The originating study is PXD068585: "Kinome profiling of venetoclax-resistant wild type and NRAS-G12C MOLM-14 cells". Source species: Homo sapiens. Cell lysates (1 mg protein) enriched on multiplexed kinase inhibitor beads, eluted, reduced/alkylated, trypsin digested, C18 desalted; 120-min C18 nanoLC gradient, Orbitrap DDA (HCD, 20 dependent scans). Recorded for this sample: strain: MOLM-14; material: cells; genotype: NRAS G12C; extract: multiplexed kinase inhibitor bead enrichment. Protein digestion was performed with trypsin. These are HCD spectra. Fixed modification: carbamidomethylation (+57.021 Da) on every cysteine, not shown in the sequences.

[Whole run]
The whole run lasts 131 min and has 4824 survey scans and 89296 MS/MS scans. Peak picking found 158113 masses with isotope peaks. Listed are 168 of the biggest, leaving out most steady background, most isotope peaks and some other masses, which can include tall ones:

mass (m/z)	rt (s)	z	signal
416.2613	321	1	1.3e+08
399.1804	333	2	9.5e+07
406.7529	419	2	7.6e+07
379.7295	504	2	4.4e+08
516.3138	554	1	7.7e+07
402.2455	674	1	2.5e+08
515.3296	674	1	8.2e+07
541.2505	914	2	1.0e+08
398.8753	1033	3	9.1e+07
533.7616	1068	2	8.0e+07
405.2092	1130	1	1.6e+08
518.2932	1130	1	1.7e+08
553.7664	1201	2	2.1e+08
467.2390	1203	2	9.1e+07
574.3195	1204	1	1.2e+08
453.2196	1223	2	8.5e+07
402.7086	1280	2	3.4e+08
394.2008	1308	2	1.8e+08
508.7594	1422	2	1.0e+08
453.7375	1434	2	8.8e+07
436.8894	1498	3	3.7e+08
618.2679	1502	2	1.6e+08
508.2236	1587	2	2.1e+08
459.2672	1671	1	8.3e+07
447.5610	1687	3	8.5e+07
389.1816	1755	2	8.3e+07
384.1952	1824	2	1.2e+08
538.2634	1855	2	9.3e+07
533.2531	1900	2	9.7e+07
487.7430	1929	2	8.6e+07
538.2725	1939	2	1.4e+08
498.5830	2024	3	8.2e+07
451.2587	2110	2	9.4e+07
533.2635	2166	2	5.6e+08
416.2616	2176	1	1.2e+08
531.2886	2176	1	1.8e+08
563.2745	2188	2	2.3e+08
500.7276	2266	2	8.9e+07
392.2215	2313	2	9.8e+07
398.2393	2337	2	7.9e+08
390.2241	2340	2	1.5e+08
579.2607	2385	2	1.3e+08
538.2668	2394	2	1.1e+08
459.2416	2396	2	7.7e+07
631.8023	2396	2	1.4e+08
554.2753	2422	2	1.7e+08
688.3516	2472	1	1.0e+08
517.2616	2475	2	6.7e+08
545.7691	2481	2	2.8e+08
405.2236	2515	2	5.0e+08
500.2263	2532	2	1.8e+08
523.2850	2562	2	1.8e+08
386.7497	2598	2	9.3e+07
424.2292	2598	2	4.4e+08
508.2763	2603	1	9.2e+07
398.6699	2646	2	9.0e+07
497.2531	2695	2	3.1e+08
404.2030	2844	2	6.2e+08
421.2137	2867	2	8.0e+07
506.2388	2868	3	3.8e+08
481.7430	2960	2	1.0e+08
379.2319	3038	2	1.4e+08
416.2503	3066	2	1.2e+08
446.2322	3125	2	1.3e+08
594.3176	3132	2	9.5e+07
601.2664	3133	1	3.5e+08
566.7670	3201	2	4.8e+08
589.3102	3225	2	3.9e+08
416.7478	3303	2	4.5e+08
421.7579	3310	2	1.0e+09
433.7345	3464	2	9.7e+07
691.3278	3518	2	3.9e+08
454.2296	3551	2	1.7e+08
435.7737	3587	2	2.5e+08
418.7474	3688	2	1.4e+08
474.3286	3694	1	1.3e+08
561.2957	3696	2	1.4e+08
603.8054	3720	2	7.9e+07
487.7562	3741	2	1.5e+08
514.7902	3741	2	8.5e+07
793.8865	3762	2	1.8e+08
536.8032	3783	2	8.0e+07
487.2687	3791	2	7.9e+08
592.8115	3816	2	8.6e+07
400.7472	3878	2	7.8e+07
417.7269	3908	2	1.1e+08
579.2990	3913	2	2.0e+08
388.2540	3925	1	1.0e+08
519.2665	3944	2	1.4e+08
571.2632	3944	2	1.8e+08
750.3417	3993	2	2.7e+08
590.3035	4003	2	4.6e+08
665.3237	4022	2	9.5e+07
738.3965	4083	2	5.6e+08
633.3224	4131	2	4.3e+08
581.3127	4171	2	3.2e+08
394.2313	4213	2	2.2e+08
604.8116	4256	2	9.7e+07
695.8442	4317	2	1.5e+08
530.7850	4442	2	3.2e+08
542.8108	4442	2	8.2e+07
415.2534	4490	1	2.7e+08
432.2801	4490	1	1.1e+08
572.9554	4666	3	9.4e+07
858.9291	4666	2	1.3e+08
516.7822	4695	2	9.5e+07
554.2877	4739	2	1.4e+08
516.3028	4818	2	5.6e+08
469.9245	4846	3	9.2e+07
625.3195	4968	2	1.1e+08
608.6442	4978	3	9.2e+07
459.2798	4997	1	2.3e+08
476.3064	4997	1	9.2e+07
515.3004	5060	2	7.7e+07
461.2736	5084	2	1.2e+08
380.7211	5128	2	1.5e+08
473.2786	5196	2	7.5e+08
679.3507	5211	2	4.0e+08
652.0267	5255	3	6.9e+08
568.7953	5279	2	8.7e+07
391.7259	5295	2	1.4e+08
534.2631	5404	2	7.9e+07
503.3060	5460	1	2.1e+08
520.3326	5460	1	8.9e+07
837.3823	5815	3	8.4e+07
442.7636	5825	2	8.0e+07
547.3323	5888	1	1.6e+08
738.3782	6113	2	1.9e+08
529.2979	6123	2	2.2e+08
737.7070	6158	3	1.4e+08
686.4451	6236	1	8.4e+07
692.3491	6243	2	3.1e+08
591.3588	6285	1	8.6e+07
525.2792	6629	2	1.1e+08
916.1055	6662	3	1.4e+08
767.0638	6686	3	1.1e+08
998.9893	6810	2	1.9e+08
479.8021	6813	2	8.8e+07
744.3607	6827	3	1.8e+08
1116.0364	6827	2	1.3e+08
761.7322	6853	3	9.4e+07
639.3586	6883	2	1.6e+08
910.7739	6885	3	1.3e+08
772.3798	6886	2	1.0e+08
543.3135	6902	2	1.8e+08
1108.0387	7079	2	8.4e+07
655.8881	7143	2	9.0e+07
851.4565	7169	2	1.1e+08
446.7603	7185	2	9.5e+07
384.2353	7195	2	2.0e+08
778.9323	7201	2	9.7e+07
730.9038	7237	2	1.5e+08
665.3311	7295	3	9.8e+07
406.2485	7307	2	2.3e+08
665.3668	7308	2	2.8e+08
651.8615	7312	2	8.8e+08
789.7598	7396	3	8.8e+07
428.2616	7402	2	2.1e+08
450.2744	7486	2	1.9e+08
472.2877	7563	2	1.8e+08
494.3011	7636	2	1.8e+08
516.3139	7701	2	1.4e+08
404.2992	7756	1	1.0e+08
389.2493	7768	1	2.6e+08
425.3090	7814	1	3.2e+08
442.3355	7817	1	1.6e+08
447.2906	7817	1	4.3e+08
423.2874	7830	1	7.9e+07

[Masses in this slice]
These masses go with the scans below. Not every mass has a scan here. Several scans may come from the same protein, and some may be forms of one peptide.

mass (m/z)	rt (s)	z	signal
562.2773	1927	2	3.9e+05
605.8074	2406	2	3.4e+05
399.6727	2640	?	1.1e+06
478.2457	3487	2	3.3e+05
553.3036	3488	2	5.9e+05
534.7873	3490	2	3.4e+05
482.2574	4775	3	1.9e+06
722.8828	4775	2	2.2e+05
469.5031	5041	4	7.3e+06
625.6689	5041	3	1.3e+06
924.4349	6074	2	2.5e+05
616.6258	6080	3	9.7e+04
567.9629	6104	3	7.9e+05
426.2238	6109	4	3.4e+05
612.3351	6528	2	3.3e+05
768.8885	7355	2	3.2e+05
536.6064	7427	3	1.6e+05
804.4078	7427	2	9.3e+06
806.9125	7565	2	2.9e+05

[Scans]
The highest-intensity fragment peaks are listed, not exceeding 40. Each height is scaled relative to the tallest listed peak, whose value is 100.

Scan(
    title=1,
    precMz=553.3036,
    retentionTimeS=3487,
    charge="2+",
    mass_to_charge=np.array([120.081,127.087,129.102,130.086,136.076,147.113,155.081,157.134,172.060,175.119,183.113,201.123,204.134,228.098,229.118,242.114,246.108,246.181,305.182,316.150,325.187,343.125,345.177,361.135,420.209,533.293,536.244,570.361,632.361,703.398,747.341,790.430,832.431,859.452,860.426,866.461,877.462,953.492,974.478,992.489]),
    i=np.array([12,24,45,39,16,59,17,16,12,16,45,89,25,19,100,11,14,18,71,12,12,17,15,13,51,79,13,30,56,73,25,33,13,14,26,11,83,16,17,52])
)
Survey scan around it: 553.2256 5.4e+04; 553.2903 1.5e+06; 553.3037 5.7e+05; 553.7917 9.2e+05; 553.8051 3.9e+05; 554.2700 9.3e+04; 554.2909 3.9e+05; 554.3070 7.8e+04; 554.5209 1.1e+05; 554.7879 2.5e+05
Peptide matches:
- [+42.0106]-ELNHPNIVK, 80%
From: Cyclin-dependent kinase 2 (CDK2, P24941), if the peptide is right
Annotated peaks: y1-H2O 129.102, y1-NH3 130.086, y1 147.113, b1 172.060, y2 246.181, b4 536.244, y5 570.361, b6 747.341, a7 832.431, b7 860.426

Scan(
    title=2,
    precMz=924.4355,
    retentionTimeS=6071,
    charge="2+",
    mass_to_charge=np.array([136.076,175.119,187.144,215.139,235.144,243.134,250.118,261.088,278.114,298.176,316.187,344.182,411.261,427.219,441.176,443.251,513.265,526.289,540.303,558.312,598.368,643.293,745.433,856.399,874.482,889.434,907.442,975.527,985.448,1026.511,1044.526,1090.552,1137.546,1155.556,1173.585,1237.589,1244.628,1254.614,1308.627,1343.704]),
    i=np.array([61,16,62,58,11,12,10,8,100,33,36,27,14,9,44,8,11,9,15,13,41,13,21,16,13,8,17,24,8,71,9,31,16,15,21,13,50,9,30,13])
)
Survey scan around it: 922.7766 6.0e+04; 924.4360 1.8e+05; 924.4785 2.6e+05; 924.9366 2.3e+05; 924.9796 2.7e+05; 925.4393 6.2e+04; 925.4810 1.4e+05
Peptide matches:
- YNYVAM[+15.9949]DTEFPGVVAR, 99%
From: CCR4-NOT transcription complex subunit 7 (CNOT7, Q9UIV1)
Annotated peaks: Imm-Y 136.076, y1 175.119, a2 250.118, b2-NH3 261.088, b2 278.114, b3 441.176, y6 598.368, y7 745.433, y8 874.482, y9 975.527, y10 1090.552, y11-CH4SO 1173.585, y11 1237.589, y12-CH4SO 1244.628, y12 1308.627, y13-CH4SO 1343.704

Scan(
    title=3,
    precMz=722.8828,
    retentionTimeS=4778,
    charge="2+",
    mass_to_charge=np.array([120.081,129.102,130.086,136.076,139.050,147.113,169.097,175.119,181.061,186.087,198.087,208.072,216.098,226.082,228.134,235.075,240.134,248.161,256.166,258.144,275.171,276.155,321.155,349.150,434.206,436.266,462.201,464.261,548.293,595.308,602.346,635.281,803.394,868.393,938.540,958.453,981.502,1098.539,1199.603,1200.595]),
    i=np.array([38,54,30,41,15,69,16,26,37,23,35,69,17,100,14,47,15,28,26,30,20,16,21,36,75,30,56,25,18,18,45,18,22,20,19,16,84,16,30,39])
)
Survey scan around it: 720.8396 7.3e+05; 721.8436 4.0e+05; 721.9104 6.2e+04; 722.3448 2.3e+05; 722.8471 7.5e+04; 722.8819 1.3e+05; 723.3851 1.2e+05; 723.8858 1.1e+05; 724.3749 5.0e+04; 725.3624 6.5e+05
Peptide matches:
- AALAHPFFQDVTK, 85%
From: Cyclin-dependent kinase 2 (CDK2, P24941)
Annotated peaks: Imm-F 120.081, y1-H2O 129.102, y1-NH3 130.086, y1 147.113, y2 248.161, b3 256.166, a5 436.266, b5 464.261, y10^2+ 595.308, int. PFFQD 635.281, y8 981.502, b10 1098.539

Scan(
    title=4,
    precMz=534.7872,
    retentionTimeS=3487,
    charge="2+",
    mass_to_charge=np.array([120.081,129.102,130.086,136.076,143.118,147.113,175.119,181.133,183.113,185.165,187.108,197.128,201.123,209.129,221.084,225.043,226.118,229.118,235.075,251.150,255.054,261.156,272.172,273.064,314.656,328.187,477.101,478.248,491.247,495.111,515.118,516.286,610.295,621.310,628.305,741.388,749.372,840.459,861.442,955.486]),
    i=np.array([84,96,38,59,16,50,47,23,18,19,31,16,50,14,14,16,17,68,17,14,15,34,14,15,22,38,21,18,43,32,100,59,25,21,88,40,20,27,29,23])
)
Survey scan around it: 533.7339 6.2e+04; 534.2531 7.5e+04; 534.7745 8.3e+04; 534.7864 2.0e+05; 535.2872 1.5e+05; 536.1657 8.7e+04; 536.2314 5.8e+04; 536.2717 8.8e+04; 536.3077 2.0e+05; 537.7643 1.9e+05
Peptide matches:
- LDVIHTENK, 99%
From: Cyclin-dependent kinase 2 (CDK2, P24941)
Annotated peaks: y1-H2O 129.102, y1-NH3 130.086, y1 147.113, a2 201.123, b2 229.118, int. IH 251.150, y2 261.156, y5^2+ 314.656, b3 328.187, y8^2+ 478.248, y4 491.247, y5-H2O 610.295, y5 628.305, y6 741.388, y7 840.459, y8 955.486

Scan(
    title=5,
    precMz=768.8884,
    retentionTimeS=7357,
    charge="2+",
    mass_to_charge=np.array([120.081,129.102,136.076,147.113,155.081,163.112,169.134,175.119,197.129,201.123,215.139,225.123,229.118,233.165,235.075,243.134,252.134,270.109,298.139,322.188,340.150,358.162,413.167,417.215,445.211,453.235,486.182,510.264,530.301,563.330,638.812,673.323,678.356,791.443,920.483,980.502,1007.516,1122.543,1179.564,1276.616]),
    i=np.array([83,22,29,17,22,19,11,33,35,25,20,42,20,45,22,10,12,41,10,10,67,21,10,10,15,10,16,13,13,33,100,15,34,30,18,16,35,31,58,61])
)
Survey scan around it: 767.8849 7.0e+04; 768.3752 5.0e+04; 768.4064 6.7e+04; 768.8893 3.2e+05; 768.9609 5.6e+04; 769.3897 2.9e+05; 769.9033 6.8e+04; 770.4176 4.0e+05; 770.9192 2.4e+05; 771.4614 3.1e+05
Peptide matches:
- LFPGDSEIDQLFR, 99%
From: Cyclin-dependent kinase 2 (CDK2, P24941) (or a close relative)
Annotated peaks: Imm-F 120.081, int. PG 155.081, y1 175.119, int. ID-CO 201.123, int. EI-CO 215.139, int. EI-H2O 225.123, int. ID 229.118, a2 233.165, int. EI 243.134, int. PGD 270.109, y2 322.188, int. EID-H2O 340.150, int. EID 358.162, int. PGDSE 486.182, y4 563.330, y11^2+ 638.812, y5 678.356, y6 791.443, y7 920.483, y8 1007.516, y9 1122.543, y10 1179.564, y11 1276.616

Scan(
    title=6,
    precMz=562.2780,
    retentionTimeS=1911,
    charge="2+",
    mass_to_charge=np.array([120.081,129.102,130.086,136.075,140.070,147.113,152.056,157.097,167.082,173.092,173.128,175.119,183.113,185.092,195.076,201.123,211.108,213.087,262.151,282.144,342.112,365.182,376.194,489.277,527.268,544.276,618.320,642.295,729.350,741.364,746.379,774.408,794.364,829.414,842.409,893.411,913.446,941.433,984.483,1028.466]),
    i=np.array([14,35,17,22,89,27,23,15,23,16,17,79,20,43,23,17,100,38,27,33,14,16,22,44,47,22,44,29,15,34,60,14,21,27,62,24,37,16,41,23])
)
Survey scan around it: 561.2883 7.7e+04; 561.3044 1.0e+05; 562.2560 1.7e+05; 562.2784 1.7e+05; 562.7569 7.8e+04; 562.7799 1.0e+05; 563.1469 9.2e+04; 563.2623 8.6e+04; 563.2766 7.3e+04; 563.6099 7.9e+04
Peptide matches:
- [+42.0106]-PAATVDHSQR, 99%
From: CCR4-NOT transcription complex subunit 7 (CNOT7, Q9UIV1)
Annotated peaks: b1 140.070, int. AT 173.092, int. TV-CO 173.128, y1 175.119, a2 183.113, int. TV 201.123, b2 211.108, b3 282.144, b4-H2O 365.182, y4 527.268, y5 642.295, y6 741.364, y7 842.409, y8 913.446, y9 984.483

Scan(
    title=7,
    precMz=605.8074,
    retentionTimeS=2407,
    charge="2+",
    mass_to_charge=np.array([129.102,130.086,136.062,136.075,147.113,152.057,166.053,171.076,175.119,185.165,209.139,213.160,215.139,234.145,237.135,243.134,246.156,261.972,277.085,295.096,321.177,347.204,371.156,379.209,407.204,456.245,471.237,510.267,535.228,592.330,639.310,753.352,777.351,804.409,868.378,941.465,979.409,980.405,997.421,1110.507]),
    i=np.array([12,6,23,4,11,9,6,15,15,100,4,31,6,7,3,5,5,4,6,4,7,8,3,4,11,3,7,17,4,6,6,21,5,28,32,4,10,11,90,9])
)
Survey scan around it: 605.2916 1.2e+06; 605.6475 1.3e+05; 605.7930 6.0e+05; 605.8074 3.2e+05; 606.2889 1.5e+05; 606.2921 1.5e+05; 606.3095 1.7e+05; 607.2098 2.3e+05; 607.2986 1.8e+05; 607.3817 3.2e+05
Peptide matches:
- [+42.0106]-QVHPDTGISSK, 90%
From: Histone H2B type 1-D (H2BC5, P58876) (or a close relative)
Annotated peaks: y1-H2O 129.102, y1-NH3 130.086, y1 147.113, b1 171.076, y2 234.145, y3 321.177, int. PDTG 371.156, a3 379.209, b3 407.204, y9^2+ 471.237, y6 592.330, b7 777.351, y8 804.409, y9 941.465

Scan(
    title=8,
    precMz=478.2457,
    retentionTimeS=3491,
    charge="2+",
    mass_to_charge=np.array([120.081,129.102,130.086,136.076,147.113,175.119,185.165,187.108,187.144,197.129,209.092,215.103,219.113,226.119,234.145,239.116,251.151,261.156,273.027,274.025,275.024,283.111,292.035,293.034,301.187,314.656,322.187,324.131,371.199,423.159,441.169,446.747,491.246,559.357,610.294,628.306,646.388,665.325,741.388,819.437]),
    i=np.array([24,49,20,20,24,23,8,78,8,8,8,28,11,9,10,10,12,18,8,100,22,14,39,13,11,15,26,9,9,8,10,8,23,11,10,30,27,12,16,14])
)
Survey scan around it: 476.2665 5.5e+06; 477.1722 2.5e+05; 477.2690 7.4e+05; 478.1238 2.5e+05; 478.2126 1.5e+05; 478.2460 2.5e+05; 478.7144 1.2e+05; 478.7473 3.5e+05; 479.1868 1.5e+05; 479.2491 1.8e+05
Compared with scan 4, this peptide measures about 113.08 Da lighter. Recurring here: that scan's y1, y2, y4, y5, y5^2+ and y6. Moved by the same mass: scan 4's b3 to 215.103 (b2 here).
Peptide matches:
- DVIHTENK, 99%
From: Cyclin-dependent kinase 2 (CDK2, P24941)
Annotated peaks: y1-H2O 129.102, y1-NH3 130.086, y1 147.113, a2 187.108, b2 215.103, y2 261.156, y5^2+ 314.656, y6^2+ 371.199, y4 491.246, y5-H2O 610.294, y5 628.306, y6 741.388

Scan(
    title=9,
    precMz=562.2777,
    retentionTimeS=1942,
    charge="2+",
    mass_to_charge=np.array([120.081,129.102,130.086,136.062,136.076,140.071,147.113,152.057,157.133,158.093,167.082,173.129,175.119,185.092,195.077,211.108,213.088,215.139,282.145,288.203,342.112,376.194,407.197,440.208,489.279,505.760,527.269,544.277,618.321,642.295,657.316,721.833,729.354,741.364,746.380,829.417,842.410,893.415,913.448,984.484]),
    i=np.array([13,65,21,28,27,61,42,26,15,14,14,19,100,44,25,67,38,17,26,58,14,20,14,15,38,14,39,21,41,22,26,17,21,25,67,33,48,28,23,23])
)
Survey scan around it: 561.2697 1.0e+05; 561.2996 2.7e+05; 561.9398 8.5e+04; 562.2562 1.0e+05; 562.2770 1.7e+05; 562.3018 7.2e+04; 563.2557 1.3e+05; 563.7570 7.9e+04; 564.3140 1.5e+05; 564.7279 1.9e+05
Same precursor as scan 6. Shared peaks include scan 6's b3, y1, y4, y5, y6, y7, y8 and y9.
Peptide matches:
- [+42.0106]-PAATVDHSQR, 99%
From: CCR4-NOT transcription complex subunit 7 (CNOT7, Q9UIV1)
Annotated peaks: b1 140.071, y1-NH3 158.093, y1 175.119, b2 211.108, b3 282.145, y4 527.269, y5 642.295, y6 741.364, y7 842.410, y8 913.448, y9 984.484

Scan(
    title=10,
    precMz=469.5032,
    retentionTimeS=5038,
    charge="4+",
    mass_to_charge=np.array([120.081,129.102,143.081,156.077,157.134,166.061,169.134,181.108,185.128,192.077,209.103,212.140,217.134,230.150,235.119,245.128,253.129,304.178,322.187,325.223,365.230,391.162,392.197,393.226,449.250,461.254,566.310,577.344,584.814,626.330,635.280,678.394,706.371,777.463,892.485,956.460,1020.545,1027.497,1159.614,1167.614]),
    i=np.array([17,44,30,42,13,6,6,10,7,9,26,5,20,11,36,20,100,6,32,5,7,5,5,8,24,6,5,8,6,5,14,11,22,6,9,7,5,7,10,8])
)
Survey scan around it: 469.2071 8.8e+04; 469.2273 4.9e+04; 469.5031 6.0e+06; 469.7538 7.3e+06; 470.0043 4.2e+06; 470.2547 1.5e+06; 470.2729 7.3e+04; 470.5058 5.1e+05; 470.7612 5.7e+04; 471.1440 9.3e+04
Peptide matches:
- AALAHPFFQDVTKPVPH, 99%
From: Cyclin-dependent kinase 2 (CDK2, P24941)
Annotated peaks: Imm-F 120.081, b2 143.081, y1 156.077, int. AL-CO 157.134, int. AH-CO 181.108, int. AL 185.128, int. AH 209.103, int. TK-H2O 212.140, int. PF-CO 217.134, int. TK 230.150, y2-H2O 235.119, int. PF 245.128, y2 253.129, int. LAH 322.187, int. KPV 325.223, int. FQD 391.162, int. PFF 392.197, int. ALAH 393.226, y4 449.250, y5 577.344, int. PFFQD 635.280, y6 678.394, y12^2+ 706.371, y7 777.463, y8 892.485, y9 1020.545, y10 1167.614

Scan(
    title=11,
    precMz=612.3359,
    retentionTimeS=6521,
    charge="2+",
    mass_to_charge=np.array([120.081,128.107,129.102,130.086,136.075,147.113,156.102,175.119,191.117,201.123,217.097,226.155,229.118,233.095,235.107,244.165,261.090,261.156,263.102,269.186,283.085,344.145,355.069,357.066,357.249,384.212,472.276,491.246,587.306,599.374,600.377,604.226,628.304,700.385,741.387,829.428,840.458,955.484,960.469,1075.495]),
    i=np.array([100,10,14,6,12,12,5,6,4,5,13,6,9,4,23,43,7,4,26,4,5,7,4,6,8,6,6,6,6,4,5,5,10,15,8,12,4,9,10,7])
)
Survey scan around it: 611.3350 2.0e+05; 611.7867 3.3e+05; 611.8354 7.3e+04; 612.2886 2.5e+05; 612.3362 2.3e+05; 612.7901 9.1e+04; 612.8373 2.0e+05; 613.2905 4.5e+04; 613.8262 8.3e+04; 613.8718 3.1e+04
Against scan 4, the neutral mass is about 155.10 Da heavier. Shared peaks include that scan's y1, y2, y4, y5, y6, y7 and y8. Shifted by that mass: that scan's b2 to 384.212 (b3 here).
Peptide matches:
- [+42.0106]-LLDVIHTENK, 85%
From: Cyclin-dependent kinase 2 (CDK2, P24941)
Annotated peaks: a1 128.107, y1-H2O 129.102, y1-NH3 130.086, y1 147.113, b1 156.102, y2 261.156, b2 269.186, b3 384.212, y4 491.246, y5 628.304, y6 741.387, y7 840.458, y8 955.484

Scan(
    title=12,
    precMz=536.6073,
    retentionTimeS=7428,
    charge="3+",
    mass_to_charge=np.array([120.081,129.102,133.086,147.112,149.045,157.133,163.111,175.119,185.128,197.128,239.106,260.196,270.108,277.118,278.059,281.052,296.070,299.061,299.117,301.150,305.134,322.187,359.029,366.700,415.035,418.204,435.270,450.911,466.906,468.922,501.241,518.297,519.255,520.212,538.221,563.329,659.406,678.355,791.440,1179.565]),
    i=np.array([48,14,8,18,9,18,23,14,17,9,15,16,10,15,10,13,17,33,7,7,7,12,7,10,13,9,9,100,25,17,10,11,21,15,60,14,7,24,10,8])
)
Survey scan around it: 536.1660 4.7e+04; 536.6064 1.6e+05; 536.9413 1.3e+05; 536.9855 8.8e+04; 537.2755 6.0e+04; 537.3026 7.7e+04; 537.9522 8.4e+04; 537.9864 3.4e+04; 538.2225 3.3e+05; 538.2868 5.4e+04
Compared with scan 5, this peptide measures about 71.04 Da heavier. The peaks in common include scan 5's y1, y2, y4, y5, y6 and y10.
Peptide matches:
- ALFPGDSEIDQLFR, 99%
From: Cyclin-dependent kinase 2 (CDK2, P24941) (or a close relative)
Annotated peaks: Imm-F 120.081, a2 157.133, y1 175.119, b2 185.128, int. PGD 270.108, y2 322.187, y3 435.270, y4 563.329, y5 678.355, y6 791.440, y10 1179.565

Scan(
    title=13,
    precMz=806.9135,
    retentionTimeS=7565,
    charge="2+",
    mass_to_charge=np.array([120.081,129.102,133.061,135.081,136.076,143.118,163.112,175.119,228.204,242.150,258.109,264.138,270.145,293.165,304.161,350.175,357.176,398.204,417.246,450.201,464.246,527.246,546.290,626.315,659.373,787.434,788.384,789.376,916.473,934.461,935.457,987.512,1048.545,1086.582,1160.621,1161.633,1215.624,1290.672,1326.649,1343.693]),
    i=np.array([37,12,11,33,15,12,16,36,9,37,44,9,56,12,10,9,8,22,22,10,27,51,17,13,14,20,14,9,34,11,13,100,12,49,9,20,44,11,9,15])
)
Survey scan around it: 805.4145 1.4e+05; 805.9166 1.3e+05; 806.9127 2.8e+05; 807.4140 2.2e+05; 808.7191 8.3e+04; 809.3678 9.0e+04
Peptide matches:
- [+42.0106]-GGLQEVAEQLELER, 90%
From: CCR4-NOT transcription complex subunit 7 (CNOT7, Q9UIV1)
Annotated peaks: y1 175.119, a3 242.150, int. QE 258.109, b3 270.145, y2 304.161, int. QEV 357.176, b4 398.204, y3 417.246, b5 527.246, y4 546.290, b6 626.315, y5 659.373, y6 787.434, y7 916.473, y8 987.512, y9 1086.582, y10 1215.624, y11-NH3 1326.649, y11 1343.693

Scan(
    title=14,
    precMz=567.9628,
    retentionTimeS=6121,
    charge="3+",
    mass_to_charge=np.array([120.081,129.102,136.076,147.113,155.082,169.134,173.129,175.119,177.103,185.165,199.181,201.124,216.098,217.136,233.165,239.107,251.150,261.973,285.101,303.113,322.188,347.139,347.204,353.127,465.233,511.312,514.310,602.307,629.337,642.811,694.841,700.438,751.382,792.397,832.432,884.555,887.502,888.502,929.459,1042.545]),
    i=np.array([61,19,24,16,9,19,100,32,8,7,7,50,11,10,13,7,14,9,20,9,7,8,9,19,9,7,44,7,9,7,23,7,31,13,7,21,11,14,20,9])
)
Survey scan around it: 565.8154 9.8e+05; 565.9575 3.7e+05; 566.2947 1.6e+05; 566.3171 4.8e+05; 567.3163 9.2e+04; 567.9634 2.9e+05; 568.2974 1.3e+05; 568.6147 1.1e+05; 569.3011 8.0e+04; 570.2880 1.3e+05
Peptide matches:
- SLLSQMLHYDPNKR, 99%
From: Cyclin-dependent kinase 2 (CDK2, P24941)
Annotated peaks: Imm-Y 136.076, a2 173.129, y1 175.119, b2 201.124, int. SQ 216.098, int. LH 251.150, int. SQM 347.139, y7^2+ 465.233, y4 514.310, y5 629.337, y10-NH3^2+ 642.811, y11^2+ 694.841, y12^2+ 751.382, y6 792.397, y7 929.459, y8 1042.545

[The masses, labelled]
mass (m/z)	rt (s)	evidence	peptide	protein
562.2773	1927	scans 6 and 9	[+42.0106]-PAATVDHSQR	CNOT7
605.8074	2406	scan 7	[+42.0106]-QVHPDTGISSK	H2BC5 (or a close relative)
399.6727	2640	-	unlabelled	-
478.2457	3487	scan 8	DVIHTENK	CDK2
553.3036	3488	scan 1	[+42.0106]-ELNHPNIVK (uncertain)	CDK2, if the peptide is right
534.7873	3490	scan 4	LDVIHTENK	CDK2
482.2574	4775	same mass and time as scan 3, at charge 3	AALAHPFFQDVTK	CDK2
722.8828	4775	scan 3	AALAHPFFQDVTK	CDK2
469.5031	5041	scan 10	AALAHPFFQDVTKPVPH	CDK2
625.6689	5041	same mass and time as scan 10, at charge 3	AALAHPFFQDVTKPVPH	CDK2
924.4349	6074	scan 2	YNYVAM[+15.9949]DTEFPGVVAR	CNOT7
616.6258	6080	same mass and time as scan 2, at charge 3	YNYVAM[+15.9949]DTEFPGVVAR	CNOT7
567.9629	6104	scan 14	SLLSQMLHYDPNKR	CDK2
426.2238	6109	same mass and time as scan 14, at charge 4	SLLSQMLHYDPNKR	CDK2
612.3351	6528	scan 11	[+42.0106]-LLDVIHTENK	CDK2
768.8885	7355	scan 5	LFPGDSEIDQLFR	CDK2 (or a close relative)
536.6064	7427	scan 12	ALFPGDSEIDQLFR	CDK2 (or a close relative)
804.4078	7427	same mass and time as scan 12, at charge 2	ALFPGDSEIDQLFR	CDK2 (or a close relative)
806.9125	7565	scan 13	[+42.0106]-GGLQEVAEQLELER	CNOT7

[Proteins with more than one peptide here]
- Scans 2, 6, 9 and 13: 3 peptides of CCR4-NOT transcription complex subunit 7 (CNOT7, Q9UIV1). These scans cover residues 2-11, 34-49 and 207-220 of its 285 residues.
- Scans 3, 4, 5, 8, 10, 11, 12 and 14: 8 peptides of Cyclin-dependent kinase 2 (CDK2, P24941). These scans cover residues 66-75, 201-214, 261-274 and 279-295 of its 298 residues. 2 of the peptides could also come from a close relative. Scan 1 may belong here too.